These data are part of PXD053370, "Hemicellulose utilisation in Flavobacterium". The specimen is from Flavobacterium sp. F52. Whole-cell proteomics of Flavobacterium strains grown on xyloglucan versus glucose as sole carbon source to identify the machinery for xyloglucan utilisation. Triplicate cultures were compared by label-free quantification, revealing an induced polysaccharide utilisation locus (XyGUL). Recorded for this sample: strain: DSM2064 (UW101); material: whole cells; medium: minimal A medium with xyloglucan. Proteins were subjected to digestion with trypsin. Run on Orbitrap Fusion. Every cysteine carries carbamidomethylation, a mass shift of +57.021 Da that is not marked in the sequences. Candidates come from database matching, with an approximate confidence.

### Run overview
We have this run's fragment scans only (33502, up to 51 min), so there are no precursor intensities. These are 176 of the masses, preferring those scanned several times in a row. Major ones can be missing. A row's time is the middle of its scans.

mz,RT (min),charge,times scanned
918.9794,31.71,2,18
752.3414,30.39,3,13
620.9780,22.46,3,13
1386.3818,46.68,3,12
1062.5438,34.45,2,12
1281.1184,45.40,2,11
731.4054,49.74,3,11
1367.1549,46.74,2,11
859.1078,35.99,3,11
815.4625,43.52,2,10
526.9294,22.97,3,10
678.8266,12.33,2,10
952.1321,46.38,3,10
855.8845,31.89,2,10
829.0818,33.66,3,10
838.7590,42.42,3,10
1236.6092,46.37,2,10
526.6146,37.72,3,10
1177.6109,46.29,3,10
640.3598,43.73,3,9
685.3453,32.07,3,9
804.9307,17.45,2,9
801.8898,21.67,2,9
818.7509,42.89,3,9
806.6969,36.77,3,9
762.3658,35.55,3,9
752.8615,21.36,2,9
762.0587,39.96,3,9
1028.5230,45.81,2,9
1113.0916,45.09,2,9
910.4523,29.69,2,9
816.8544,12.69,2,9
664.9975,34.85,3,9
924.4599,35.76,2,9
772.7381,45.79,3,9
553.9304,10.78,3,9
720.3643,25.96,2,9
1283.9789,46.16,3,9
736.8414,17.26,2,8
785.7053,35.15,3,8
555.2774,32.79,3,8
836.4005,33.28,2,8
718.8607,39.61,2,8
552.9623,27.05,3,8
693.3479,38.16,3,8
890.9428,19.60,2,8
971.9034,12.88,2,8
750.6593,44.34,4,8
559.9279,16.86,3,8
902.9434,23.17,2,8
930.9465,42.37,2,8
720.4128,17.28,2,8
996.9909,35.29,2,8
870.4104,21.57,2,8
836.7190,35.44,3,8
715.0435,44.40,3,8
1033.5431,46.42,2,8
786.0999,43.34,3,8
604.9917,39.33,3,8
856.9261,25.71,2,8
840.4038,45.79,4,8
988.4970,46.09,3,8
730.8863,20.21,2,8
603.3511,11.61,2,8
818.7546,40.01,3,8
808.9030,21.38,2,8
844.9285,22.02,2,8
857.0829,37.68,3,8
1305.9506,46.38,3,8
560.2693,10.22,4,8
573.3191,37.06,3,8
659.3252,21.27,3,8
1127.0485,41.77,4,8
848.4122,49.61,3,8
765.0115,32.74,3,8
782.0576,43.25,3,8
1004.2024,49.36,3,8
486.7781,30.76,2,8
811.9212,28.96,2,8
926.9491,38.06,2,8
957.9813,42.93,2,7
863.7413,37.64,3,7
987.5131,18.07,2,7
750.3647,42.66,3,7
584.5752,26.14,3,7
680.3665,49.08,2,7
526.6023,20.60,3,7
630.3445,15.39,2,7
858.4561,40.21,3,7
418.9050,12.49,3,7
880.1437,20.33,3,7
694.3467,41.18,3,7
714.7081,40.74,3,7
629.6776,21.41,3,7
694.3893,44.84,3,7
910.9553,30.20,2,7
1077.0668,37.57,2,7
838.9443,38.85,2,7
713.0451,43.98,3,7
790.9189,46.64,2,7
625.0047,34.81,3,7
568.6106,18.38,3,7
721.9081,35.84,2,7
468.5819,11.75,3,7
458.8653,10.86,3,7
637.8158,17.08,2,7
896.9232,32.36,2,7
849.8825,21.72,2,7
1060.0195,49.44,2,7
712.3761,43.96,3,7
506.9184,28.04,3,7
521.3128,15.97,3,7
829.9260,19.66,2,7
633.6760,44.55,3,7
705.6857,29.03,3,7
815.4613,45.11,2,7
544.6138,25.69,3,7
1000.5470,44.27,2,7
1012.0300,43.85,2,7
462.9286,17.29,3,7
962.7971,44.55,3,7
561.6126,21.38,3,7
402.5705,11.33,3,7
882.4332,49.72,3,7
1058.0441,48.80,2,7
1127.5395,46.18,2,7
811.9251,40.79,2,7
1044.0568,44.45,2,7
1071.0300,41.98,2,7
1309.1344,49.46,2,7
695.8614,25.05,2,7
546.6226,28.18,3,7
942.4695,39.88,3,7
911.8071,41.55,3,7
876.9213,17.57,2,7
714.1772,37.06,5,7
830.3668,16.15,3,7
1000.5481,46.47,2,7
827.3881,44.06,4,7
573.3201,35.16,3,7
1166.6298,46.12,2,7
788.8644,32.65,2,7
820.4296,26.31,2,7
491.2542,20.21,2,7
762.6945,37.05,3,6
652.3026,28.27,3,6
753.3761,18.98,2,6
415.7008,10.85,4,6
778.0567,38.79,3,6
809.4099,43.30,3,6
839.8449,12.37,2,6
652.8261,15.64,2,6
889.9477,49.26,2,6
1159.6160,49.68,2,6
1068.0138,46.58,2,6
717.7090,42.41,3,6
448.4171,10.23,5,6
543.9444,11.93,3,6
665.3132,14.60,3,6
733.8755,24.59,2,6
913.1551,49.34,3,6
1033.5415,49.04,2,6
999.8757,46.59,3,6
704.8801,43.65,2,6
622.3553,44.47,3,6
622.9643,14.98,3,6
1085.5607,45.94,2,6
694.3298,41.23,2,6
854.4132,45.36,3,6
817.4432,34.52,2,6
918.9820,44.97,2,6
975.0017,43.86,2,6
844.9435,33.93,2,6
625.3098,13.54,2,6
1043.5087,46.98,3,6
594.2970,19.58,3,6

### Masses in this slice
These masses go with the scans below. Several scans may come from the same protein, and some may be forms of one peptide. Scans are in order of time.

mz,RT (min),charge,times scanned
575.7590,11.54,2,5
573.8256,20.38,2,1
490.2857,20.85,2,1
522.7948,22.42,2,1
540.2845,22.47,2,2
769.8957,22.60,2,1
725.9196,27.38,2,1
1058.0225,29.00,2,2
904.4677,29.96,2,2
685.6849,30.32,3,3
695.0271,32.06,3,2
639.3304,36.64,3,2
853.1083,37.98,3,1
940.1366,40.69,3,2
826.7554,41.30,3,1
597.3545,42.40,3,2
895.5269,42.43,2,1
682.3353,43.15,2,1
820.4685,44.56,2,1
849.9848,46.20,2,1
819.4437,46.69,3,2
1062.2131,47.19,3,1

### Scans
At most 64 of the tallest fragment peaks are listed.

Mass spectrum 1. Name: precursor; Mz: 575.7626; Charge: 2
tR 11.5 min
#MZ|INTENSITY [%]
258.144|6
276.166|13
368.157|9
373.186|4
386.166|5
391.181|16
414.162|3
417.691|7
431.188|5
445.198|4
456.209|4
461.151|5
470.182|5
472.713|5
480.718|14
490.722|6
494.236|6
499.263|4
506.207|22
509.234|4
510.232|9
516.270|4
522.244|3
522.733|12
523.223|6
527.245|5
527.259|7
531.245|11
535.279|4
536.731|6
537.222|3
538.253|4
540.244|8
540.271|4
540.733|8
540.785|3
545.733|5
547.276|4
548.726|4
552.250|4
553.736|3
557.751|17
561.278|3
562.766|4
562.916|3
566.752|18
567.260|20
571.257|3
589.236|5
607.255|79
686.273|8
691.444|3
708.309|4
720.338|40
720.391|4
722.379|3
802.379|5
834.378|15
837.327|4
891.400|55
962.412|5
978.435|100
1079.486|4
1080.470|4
Labelled peaks: y3 +DEK 391.181 | y4 +D 506.207 | y5 +T 607.255 | y6 +L 720.338 | y7 +N 834.378 | y7^2 417.691 | y8 +G 891.400 | y9 +S 978.435 | y10 +T 1079.486 | y10^2 540.244 | b5 431.188 | y2-H2O 258.144 | y9-H2O^2 480.718 | b5-NH3 414.162 | b6-NH3 527.245 | p-H2O^2 566.752 | int(TDDE) 461.151
Match: ATSGNLTDDEK, 0.99

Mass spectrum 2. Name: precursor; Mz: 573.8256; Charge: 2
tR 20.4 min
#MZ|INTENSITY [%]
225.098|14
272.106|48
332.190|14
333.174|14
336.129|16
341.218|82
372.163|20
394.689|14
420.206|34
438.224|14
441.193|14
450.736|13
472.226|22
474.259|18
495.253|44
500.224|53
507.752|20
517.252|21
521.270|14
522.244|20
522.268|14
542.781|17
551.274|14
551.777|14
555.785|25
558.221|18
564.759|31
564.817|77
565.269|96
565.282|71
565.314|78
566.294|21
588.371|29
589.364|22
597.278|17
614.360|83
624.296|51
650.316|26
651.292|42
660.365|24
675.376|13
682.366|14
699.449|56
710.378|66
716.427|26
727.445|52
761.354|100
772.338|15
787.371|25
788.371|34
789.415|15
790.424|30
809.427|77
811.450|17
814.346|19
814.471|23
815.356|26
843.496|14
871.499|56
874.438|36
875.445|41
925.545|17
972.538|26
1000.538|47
Labelled peaks: y3 +GEK 333.174 | y4 +S 420.206 | y8 790.424 | b6 614.360 | b7 +I 727.445 | b8 +S 814.471 | b9 +G 871.499 | b10 +E 1000.538 | y10-H2O 972.538 | a7 699.449 | a9 843.496 | p-H2O^2 564.817 | p-NH3^2 565.314
Match: RLSLSGISGEK, 0.99

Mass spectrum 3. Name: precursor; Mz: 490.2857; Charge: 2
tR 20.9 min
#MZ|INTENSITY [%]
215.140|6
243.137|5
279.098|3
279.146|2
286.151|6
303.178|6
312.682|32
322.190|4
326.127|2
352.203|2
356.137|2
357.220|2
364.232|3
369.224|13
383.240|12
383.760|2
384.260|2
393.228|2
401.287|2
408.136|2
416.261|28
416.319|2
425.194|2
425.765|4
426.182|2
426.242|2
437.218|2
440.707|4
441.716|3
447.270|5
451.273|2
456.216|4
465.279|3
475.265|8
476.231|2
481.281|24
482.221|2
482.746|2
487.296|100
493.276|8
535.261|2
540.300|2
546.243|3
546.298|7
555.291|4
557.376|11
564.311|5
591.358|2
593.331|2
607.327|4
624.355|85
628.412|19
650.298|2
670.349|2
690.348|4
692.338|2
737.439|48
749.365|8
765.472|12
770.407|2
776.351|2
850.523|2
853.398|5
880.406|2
Labelled peaks: y3 +AGR 303.178 | y4 +L 416.261 | y5 +A 487.296 | y6 +H 624.355 | y6^2 312.682 | y7 +L 737.439 | y7^2 369.224 | y8 +I 850.523 | y8^2 425.765 | b2 +EI 243.137 | b4 +LH 493.276 | b5 +A 564.311 | y3-NH3 286.151 | y6-NH3 607.327 | b4-H2O 475.265 | b5-H2O 546.298 | a2 215.140 | a4 465.279 | p-H2O^2 481.281 | int(ILH) 364.232
Match: EILHALAGR, 0.99

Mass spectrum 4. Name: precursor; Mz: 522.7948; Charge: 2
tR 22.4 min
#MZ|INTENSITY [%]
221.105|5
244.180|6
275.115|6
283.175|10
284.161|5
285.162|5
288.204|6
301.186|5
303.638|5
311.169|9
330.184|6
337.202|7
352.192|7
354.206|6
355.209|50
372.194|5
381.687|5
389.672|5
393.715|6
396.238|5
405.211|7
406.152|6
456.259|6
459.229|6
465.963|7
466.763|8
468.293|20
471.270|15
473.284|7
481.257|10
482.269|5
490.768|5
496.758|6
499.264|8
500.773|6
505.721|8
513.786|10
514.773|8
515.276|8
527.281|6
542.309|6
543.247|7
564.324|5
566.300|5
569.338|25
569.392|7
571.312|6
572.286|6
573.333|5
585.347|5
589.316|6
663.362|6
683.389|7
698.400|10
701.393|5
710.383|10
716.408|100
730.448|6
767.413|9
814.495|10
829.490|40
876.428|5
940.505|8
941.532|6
Labelled peaks: y3 +HAK 355.209 | y4 +I 468.293 | y5 +T 569.338 | y6 +F 716.408 | y7 +I 829.490 | y6-H2O 698.400 | b3-H2O 311.169 | a3 301.186 | p-H2O^2 513.786 | int(FTIH) 499.264
Match: NTIFTIHAK, 0.99

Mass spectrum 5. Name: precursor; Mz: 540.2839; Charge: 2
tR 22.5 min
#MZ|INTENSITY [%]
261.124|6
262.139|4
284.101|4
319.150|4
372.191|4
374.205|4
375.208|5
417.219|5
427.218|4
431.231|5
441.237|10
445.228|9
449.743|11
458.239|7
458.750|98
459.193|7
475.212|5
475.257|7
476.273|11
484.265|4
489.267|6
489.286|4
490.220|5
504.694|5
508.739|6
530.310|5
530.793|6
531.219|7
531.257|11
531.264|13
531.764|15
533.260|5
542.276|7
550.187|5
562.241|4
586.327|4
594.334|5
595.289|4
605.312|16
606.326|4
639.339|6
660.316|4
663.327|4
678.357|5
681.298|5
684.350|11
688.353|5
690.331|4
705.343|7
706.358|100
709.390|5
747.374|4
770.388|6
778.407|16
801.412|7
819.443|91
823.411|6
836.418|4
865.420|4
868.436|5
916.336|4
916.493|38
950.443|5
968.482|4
Labelled peaks: y2 +DK 262.139 | y4 +TI 476.273 | y5 +E 605.312 | y6 +T 706.358 | y7 +I 819.443 | y8 +P 916.493 | y8^2 458.750 | b2 +YP 261.124 | b3 +I 374.205 | b4 +T 475.257 | b6 +ET 705.343 | y6-H2O 688.353 | y8-H2O^2 449.743 | p-NH3^2 531.764 | int(ITET) 445.228 | int(PITET) 542.276
Match: YPITETIDK, 0.99

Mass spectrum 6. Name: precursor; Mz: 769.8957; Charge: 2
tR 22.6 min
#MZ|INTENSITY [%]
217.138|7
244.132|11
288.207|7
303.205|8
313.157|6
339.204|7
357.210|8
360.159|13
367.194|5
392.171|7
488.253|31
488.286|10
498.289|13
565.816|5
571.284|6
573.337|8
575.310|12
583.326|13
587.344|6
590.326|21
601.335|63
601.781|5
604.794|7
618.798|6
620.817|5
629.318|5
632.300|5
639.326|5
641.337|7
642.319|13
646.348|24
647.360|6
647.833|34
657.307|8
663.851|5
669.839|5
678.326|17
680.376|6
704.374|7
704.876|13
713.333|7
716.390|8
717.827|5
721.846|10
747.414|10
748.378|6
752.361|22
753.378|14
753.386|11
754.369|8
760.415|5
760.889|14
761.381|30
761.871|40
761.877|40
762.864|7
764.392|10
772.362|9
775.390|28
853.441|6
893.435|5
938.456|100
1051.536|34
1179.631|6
Labelled peaks: y3 +GVK 303.205 | y5 +NA 488.286 | y6 +S 575.310 | y7 +A 646.348 | y8 +E 775.390 | y9 +Y 938.456 | y10 +L 1051.536 | y11 +K 1179.631 | y11^2 590.326 | y12^2 +D 647.833 | y13^2 +I 704.374 | b3 +MID 360.159 | b4 +K 488.253 | b5 +L 601.335 | b6 +Y 764.392 | b7 +E 893.435 | b11^2 618.798 | y4-NH3 357.210 | y7-NH3 629.318 | y12-NH3^2 639.326 | b5-H2O 583.326 | a2 217.138 | a5 573.337 | p-H2O^2 760.889 | p-NH3^2 761.381 | y13^2 13C 704.876 | p-NH3^2 13C 761.877
Match: MIDKLYEASNAGVK, 0.99

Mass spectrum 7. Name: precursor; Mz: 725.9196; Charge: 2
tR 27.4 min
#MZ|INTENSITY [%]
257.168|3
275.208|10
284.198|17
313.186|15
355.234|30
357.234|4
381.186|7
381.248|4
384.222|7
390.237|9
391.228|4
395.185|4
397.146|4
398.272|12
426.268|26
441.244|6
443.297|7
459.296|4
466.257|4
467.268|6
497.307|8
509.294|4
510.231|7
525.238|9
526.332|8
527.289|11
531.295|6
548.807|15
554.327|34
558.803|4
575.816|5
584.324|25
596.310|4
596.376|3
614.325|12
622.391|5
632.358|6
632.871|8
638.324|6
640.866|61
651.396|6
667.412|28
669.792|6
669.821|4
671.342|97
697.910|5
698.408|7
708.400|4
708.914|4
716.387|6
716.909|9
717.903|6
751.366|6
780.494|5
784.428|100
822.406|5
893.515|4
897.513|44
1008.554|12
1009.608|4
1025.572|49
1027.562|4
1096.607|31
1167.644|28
Labelled peaks: y2 +KK 275.208 | y3 +D 390.237 | y4 +H 527.289 | y5 +S 614.325 | y6 +G 671.342 | y7 +I 784.428 | y8 +I 897.513 | y9 +Q 1025.572 | y10 +A 1096.607 | y10^2 548.807 | y11 +A 1167.644 | y11^2 584.324 | y12^2 +L 640.866 | b3 +GIL 284.198 | b4 +A 355.234 | b5 +A 426.268 | b6 +Q 554.327 | b7 +I 667.412 | b8 +I 780.494 | y5-H2O 596.310 | y9-NH3 1008.554 | y11-NH3^2 575.816 | y12-NH3^2 632.358 | a5 398.272 | a6 526.332 | p-H2O^2 716.909 | int(AQI) 313.186 | int(HDK) 381.186 | int(LAAQ) 384.222 | int(GSHD) 397.146
Match: GILAAQIIGSHDKK, 0.99

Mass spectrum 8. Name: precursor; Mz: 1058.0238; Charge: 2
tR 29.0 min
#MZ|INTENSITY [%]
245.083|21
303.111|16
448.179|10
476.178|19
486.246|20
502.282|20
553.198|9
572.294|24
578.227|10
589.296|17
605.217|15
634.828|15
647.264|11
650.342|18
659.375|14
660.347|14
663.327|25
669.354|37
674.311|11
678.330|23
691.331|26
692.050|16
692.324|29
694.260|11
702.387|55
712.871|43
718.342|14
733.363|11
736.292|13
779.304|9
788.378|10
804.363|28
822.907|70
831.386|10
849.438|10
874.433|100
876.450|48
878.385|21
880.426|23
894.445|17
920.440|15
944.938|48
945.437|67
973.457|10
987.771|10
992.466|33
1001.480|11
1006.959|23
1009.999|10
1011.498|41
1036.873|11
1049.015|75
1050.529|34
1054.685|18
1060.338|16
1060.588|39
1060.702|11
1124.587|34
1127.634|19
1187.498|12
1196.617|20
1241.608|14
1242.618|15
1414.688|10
Labelled peaks: y4 502.282 | y5 +S 589.296 | y6 +L 702.387 | y8 +GD 874.433 | y9 +H 1011.498 | y10 +L 1124.587 | y13^2 +AAA 669.354 | y14^2 +S 712.871 | y16^2 +GY 822.907 | y17^2 +D 880.426 | y18^2 +E 944.938 | y19^2 +I 1001.480 | b6 691.331 | b9 +SAA 920.440 | b12 +ALH 1241.608 | y13-H2O^2 660.347 | y19-H2O^2 992.466 | b8-H2O 831.386 | b10-H2O 973.457 | p-H2O^2 1049.015 | y18^2 13C 945.437 | b12 13C 1242.618
Match: LIEDGYSAAALHGDLSQAQR, 0.99

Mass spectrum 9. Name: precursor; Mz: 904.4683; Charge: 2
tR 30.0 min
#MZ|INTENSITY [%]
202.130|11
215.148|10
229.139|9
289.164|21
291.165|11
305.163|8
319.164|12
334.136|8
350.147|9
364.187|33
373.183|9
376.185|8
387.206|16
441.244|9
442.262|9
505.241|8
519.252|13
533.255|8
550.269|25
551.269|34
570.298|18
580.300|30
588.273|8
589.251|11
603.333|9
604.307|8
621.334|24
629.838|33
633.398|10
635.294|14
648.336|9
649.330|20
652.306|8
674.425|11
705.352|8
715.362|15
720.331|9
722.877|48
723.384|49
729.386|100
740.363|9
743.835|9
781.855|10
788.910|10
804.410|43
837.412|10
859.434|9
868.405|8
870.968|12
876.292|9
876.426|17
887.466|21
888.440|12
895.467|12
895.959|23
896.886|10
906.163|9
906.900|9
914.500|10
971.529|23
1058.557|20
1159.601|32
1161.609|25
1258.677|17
Labelled peaks: y2 +NR 289.164 | y4 +TE 519.252 | y6 +PL 729.386 | y8 +GK 914.500 | y9 +G 971.529 | y10 +S 1058.557 | y11 +T 1159.601 | y11^2 580.300 | y12 +V 1258.677 | y12^2 629.838 | y13^2 +W 722.877 | y14^2 +Y 804.410 | b3 +SLY 364.187 | b4 +W 550.269 | b5 +V 649.330 | b7 +TS 837.412 | y12-NH3^2 621.334 | b8-H2O 876.426 | p-H2O^2 895.467 | p-NH3^2 895.959 | int(YW) 350.147 | y13^2 13C 723.384
Match: SLYWVTSGGKPLTENR, 0.99

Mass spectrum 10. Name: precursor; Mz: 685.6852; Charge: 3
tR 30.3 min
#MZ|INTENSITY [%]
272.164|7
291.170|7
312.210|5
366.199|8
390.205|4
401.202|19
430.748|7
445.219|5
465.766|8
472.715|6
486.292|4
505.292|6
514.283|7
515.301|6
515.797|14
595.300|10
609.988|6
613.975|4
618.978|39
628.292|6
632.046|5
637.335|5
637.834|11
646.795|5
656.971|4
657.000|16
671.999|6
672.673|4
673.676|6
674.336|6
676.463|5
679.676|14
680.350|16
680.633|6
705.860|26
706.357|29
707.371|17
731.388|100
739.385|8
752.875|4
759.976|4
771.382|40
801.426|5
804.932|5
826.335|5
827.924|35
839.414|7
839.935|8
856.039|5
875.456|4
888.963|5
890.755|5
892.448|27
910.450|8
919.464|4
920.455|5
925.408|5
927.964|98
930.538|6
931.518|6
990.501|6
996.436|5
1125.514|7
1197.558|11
Labelled peaks: y3 +GSK 291.170 | y5 +IT 505.292 | y7 +PE 731.388 | y7^2 366.199 | y9 +AK 930.538 | y9^2 465.766 | y10^2 +V 515.301 | y12^2 +ED 637.335 | y13^2 +H 705.860 | y14^2 +M 771.382 | y15^2 +L 827.924 | y16^2 +E 892.448 | y16^3 595.300 | y17^2 +A 927.964 | y17^3 618.978 | b3 +SLA 272.164 | b4 +E 401.202 | b5 +L 514.283 | b10 1125.514 | y17-NH3^2 919.464 | a5 486.292 | p-H2O^3 679.676 | y13^2 13C 706.357
Match: SLAELMHEDVAKPEITGSK, 0.99

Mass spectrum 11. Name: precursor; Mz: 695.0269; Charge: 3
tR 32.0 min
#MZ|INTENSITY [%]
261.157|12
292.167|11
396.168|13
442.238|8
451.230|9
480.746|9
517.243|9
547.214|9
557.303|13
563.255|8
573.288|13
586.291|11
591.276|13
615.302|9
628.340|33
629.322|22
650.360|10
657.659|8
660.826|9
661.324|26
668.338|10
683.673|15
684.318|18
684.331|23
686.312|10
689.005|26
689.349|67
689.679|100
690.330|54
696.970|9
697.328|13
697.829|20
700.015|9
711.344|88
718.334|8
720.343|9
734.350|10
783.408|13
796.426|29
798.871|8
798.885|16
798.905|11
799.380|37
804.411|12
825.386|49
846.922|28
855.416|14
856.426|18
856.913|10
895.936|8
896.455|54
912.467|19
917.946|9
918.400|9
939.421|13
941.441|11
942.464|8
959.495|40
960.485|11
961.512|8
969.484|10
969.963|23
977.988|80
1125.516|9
Labelled peaks: y2 +NK 261.157 | y14^2 846.922 | y15^2 +V 896.455 | y16^2 +Y 977.988 | b2 +KY 292.167 | b11^2 660.826 | b12^2 +F 734.350 | b13^2 +E 798.885 | b14^2 +I 855.416 | y16-NH3^2 969.484 | b9-NH3^2 573.288 | b16-NH3^2 960.485 | p-NH3^3 689.349 | p-NH3^3 13C 689.679
Match: KYVEEIDRESAFEILNK, 0.99
Probably co-isolated: KSVANGAPAYWNNPYFER/3 at m/z 695.34, with y3 451.230 | b6 557.303 | b7 628.340 | y5 711.344 | b9 796.426 | y6 825.386 | b10 959.495

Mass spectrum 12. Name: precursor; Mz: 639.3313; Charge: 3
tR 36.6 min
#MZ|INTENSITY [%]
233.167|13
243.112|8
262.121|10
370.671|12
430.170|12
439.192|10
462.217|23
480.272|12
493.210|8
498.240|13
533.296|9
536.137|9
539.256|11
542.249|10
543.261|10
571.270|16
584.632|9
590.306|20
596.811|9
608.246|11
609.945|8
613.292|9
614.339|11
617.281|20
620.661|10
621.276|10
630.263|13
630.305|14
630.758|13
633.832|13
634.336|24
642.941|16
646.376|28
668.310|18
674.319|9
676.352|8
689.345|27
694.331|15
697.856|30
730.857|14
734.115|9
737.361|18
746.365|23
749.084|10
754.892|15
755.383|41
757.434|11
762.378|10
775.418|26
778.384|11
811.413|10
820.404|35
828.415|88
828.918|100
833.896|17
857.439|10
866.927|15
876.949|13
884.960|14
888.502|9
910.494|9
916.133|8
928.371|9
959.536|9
Labelled peaks: y4 533.296 | y5 +L 646.376 | y6 +E 775.418 | y7 +L 888.502 | y8 +A 959.536 | y8^2 480.272 | y11^2 +GSY 633.832 | y12^2 +Q 697.856 | y14^2 +FN 828.415 | y15^2 +L 884.960 | y15^3 590.306 | y10-NH3^2 596.811 | y13-NH3^2 746.365 | b6-H2O 689.345 | a2 233.167 | y14^2 13C 828.918
Match: FLFNQGSYALELKEEK, 0.99

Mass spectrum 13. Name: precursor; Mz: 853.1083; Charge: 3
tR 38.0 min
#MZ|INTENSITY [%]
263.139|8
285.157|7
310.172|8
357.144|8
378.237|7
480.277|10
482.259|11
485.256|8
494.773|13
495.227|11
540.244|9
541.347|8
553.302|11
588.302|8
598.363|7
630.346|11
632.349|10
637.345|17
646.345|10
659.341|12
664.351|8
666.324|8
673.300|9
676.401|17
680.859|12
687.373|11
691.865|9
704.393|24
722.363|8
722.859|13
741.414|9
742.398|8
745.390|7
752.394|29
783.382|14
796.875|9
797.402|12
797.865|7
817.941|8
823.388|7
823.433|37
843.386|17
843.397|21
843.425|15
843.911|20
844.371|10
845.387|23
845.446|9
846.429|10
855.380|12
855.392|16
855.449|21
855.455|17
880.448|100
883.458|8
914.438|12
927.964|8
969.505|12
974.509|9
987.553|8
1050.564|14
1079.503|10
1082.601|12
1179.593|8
Labelled peaks: y2 +YK 310.172 | y4 +TA 482.259 | y5 +A 553.302 | y7 +AQ 752.394 | y8 +A 823.433 | y9 +G 880.448 | y11 +GL 1050.564 | y12 +E 1179.593 | b2 +YV 263.139 | b6 704.393 | b6-NH3 687.373 | b9-H2O 987.553 | a6 676.401 | int(VGQ) 285.157
Match: YVLSQITTVGQTSEGLGAAQATAYK, 0.90

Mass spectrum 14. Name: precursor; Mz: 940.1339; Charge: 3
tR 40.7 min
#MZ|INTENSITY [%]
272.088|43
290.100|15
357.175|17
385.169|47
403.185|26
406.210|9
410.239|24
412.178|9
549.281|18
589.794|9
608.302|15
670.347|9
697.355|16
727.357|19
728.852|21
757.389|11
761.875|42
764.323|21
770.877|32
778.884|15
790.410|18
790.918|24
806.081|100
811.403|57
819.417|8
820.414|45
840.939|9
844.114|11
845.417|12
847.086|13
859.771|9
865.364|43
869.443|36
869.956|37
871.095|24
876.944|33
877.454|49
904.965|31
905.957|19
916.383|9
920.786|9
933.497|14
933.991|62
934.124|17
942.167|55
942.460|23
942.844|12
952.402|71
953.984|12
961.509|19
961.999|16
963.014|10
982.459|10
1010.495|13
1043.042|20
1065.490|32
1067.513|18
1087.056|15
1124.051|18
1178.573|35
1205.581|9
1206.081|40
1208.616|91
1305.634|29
Labelled peaks: none made
Match: no reliable match
Several fragments fit a peptide of similar m/z: TPDKIQDAIDLGADSVIISTDDQQMK/3 at m/z 939.79, with y3 406.210 | y6 764.323 | b8 869.443 | y8 952.402 | y9 1065.490 | y10 1178.573

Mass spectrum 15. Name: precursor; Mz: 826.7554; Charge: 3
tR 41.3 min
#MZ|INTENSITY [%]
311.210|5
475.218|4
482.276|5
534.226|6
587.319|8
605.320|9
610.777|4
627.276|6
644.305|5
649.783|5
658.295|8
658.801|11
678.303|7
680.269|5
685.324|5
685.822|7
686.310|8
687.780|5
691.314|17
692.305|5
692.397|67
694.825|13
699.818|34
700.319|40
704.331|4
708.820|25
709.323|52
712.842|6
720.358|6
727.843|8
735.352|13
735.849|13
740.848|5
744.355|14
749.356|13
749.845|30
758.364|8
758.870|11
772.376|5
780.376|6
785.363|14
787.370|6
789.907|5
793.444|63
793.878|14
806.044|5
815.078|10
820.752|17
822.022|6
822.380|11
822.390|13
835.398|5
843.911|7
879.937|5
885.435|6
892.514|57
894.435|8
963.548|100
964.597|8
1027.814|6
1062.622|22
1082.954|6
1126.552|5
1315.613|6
Labelled peaks: y6 692.397 | y7 +T 793.444 | y8 +V 892.514 | y9 +A 963.548 | y9^2 482.276 | y10 +V 1062.622 | b5 605.320 | b6 +D 720.358 | b11 1315.613 | b11^2 658.295 | b12^2 +T 708.820 | b13^2 +V 758.364 | b14^2 +A 793.878 | y15-NH3^2 789.907 | b4-NH3 475.218 | b5-H2O 587.319 | b11-NH3^2 649.783 | b12-H2O^2 699.818 | b12-NH3^2 700.319 | b13-H2O^2 749.356 | b13-NH3^2 749.845 | b14-NH3^2 785.363 | b16-NH3^2 885.435 | p-H2O^3 820.752 | b11^2 13C 658.801 | b13^2 13C 758.870
Match: EKSFLDYGFNNTVAVTPSLTFK, 0.90

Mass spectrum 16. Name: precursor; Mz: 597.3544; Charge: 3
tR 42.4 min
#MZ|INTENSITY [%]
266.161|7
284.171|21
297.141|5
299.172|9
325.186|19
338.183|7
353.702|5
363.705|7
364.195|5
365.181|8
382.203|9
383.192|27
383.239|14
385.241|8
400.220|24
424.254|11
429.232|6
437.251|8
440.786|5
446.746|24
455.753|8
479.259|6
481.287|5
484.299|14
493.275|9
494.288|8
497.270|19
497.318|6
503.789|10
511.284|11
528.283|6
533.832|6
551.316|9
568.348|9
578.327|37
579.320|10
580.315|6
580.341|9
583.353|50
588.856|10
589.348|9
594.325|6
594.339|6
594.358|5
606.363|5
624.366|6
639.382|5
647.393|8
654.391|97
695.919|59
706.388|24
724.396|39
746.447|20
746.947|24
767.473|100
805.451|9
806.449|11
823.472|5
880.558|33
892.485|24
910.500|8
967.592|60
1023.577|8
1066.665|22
Labelled peaks: y2 +HK 284.171 | y3 +V 383.239 | y5 +SI 583.353 | y6 +A 654.391 | y7 +L 767.473 | y8 +I 880.558 | y8^2 440.786 | y9 +S 967.592 | y9^2 484.299 | y10 +V 1066.665 | y10^2 533.832 | y12^2 +VQ 647.393 | y13^2 +P 695.919 | y14^2 +T 746.447 | b3 +QGL 299.172 | b4 +T 400.220 | b5 +P 497.270 | b7 +VQ 724.396 | b8 +V 823.472 | b9 +S 910.500 | b10 +I 1023.577 | y2-H2O 266.161 | y11-H2O^2 588.856 | y11-NH3^2 589.348 | b4-H2O 382.203 | b4-NH3 383.192 | b5-H2O 479.259 | b6-H2O 578.327 | b6-NH3 579.320 | b7-H2O 706.388 | b8-H2O 805.451 | b8-NH3 806.449 | b9-H2O 892.485 | int(PVQ) 325.186 | int(SILA) 385.241 | int(PVQV) 424.254 | int(SIVH) 437.251 | int(PVQVS) 511.284 | int(PVQVSI) 624.366 | y14^2 13C 746.947
Match: QGLTPVQVSILASIVHK, 0.99

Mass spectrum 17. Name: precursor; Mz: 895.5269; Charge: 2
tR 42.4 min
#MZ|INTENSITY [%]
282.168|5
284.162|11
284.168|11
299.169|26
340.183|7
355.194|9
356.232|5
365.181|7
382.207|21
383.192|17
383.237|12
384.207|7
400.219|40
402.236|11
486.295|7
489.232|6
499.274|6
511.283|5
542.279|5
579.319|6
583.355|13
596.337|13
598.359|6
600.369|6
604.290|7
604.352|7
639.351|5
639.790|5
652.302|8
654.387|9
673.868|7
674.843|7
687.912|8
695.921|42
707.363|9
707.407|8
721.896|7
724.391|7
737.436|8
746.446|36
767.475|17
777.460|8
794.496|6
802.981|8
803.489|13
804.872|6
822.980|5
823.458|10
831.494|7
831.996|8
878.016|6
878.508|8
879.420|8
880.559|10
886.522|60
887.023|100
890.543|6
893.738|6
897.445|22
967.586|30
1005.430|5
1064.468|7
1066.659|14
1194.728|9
Same neutral mass as scan 16, at another charge and at about the same time. The peaks in common include that scan's y5, y6, y7, y8, y9, y10, y13^2 and y14^2.
Labelled peaks: y2 +HK 284.168 | y3 +V 383.237 | y5 +SI 583.355 | y6 +A 654.387 | y7 +L 767.475 | y8 +I 880.559 | y9 +S 967.586 | y10 +V 1066.659 | y11 +Q 1194.728 | y13^2 +PV 695.921 | y14^2 +T 746.446 | y15^2 +L 802.981 | y16^2 +G 831.494 | b3 +QGL 299.169 | b4 +T 400.219 | b6 +PV 596.337 | b7 +Q 724.391 | b8 +V 823.458 | y14-H2O^2 737.436 | y16-NH3^2 822.980 | b4-H2O 382.207 | b4-NH3 383.192 | b6-NH3 579.319 | b7-NH3 707.363 | p-H2O^2 886.522 | p-NH3^2 887.023 | int(PVQVS) 511.283 | y15^2 13C 803.489 | y16^2 13C 831.996
Match: QGLTPVQVSILASIVHK, 0.99

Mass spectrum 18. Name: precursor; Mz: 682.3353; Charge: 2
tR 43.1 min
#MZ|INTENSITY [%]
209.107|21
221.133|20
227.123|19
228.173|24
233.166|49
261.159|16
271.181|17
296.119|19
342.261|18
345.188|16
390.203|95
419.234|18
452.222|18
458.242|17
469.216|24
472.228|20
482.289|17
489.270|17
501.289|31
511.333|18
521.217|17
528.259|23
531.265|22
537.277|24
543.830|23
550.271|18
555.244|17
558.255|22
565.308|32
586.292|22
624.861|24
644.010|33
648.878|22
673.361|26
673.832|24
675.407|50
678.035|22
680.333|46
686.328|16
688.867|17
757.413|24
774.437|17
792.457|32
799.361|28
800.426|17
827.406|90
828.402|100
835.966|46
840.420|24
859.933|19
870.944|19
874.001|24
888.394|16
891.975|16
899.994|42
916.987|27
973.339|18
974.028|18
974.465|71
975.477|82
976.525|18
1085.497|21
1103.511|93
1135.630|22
Labelled peaks: y3 +NYR 452.222 | y4 +I 565.308 | y5 +D 680.333 | y6 +F 827.406 | y7 +F 974.465 | y8 +E 1103.511 | b2 +IF 261.159 | b3 +E 390.203 | b4 +F 537.277 | b6 +FD 799.361 | y8-H2O 1085.497 | a2 233.166 | p-NH3^2 673.832 | y7 13C 975.477
Match: IFEFFDINYR, 0.99

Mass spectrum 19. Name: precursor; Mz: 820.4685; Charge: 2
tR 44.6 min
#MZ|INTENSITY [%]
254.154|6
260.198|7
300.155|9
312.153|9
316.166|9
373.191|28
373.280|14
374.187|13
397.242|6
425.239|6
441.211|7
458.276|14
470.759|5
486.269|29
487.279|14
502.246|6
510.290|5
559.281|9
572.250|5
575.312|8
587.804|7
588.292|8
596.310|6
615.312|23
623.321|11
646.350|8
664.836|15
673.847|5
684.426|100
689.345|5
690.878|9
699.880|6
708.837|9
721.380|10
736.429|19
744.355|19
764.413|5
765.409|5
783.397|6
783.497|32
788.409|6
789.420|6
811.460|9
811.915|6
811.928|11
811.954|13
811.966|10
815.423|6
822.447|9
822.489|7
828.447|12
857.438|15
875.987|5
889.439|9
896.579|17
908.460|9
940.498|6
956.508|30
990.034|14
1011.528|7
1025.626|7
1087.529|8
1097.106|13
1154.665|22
Labelled peaks: none made
Match: not identified

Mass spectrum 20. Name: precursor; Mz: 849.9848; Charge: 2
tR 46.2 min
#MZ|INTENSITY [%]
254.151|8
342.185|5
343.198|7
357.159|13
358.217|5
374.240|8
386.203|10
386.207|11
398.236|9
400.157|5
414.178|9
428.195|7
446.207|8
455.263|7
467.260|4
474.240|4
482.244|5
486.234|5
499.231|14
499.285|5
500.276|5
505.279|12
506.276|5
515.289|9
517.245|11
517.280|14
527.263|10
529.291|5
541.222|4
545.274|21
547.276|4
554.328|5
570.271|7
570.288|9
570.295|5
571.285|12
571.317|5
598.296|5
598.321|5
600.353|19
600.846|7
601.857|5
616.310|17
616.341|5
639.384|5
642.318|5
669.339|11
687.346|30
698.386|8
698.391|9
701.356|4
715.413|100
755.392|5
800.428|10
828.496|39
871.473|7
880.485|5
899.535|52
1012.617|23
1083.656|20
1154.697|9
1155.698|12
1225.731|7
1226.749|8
Labelled peaks: y3 +LNK 374.240 | y4 +M 505.279 | y6 +PL 715.413 | y7 +L 828.496 | y8 +A 899.535 | y9 +L 1012.617 | y10 +A 1083.656 | y11 +A 1154.697 | y12 +A 1225.731 | b4 343.198 | b5 +M 474.240 | b6 +A 545.274 | b7 +A 616.310 | b8 +A 687.346 | b9 +L 800.428 | b10 +A 871.473 | y6-NH3 698.391 | b6-H2O 527.263 | b7-H2O 598.296 | b8-H2O 669.339 | a6 517.280 | int(PLM) 342.185 | int(LML) 358.217 | y11 13C 1155.698
Match: GVVSMAAALALPLMLNK, 0.99

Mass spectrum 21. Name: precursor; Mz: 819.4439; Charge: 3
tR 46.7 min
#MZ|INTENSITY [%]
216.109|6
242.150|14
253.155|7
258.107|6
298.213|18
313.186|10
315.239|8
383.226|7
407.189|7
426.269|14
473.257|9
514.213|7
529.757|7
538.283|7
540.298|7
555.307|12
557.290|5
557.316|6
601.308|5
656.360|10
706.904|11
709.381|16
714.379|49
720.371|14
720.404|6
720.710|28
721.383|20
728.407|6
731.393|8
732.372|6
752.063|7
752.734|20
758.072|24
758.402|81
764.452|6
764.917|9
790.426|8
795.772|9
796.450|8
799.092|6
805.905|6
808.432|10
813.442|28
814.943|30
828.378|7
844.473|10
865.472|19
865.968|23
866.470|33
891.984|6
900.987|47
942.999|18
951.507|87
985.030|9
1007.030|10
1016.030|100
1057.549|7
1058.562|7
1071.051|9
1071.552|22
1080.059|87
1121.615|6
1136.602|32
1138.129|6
Labelled peaks: y7 731.393 | y8 +I 844.473 | y13^2 706.904 | y15^2 +TD 814.943 | y16^2 +T 865.472 | y17^2 +A 900.987 | y18^2 +T 951.507 | y19^2 +E 1016.030 | y20^2 +Q 1080.059 | y20^3 720.371 | y21^2 +L 1136.602 | y21^3 758.072 | b3 +ALL 298.213 | b4 +Q 426.269 | b5 +E 555.307 | b6 +T 656.360 | y17-H2O^2 891.984 | y18-NH3^2 942.999 | y19-H2O^2 1007.030 | y20-H2O^2 1071.051 | y20-NH3^2 1071.552 | b5-NH3 538.283 | b7-H2O 709.381 | p-H2O^3 813.442 | int(LQ) 242.150 | int(QE) 258.107 | y20^3 13C 720.710 | y16^2 13C 865.968 | y16^2 13C2 866.470
Match: ALLQETATTDAIREVIELVDAGK, 0.90

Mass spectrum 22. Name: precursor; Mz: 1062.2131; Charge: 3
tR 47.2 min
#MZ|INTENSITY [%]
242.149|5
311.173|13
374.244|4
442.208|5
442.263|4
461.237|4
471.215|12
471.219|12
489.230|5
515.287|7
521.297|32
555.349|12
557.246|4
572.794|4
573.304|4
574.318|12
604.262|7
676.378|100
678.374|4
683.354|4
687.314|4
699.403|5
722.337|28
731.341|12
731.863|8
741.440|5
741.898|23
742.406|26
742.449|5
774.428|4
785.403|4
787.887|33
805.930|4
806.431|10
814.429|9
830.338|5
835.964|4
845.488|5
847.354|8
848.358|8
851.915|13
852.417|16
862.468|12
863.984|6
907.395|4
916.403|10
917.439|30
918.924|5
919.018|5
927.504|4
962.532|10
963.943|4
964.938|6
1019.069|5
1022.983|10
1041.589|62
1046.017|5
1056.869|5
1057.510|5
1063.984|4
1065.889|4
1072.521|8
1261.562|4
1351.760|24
Labelled peaks: none made
Match: not identified

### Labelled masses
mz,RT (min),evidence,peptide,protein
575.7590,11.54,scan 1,ATSGNLTDDEK,-
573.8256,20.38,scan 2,RLSLSGISGEK,ppk
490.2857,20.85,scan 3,EILHALAGR,ppk
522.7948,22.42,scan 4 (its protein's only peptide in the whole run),NTIFTIHAK,Apyrase (A0A444W4G4) (rests on one peptide)
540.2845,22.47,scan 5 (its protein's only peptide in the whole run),YPITETIDK,Putative signal-transduction protein containing cAMP-binding and CBS domain-containing protein (A0A444VYF7) (rests on one peptide)
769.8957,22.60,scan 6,MIDKLYEASNAGVK,ppk
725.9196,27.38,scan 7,GILAAQIIGSHDKK,purE
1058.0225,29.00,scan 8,LIEDGYSAAALHGDLSQAQR,RNA helicase (A0A444VUI3)
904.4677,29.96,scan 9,SLYWVTSGGKPLTENR,-
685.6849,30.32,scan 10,SLAELMHEDVAKPEITGSK,-
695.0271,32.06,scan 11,KYVEEIDRESAFEILNK,-
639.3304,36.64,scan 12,FLFNQGSYALELKEEK,-
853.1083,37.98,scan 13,YVLSQITTVGQTSEGLGAAQATAYK,-
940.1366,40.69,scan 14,unlabelled,-
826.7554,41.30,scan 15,EKSFLDYGFNNTVAVTPSLTFK,-
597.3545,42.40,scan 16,QGLTPVQVSILASIVHK,-
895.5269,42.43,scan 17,QGLTPVQVSILASIVHK,-
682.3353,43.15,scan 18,IFEFFDINYR,ppk
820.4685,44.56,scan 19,unlabelled,-
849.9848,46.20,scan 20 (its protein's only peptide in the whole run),GVVSMAAALALPLMLNK,"Monovalent cation:H+ antiporter, CPA1 family (A0ABY0M1J9) (rests on one peptide)"
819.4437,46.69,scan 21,ALLQETATTDAIREVIELVDAGK,-
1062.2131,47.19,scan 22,unlabelled,-

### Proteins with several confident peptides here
- Scans 2, 3, 6 and 18: 4 peptides of Polyphosphate kinase (ppk, A0A444VX40, Flavobacterium anhuiense). These scans cover residues 58-68, 483-492, 517-525 and 541-554 of its 692 residues.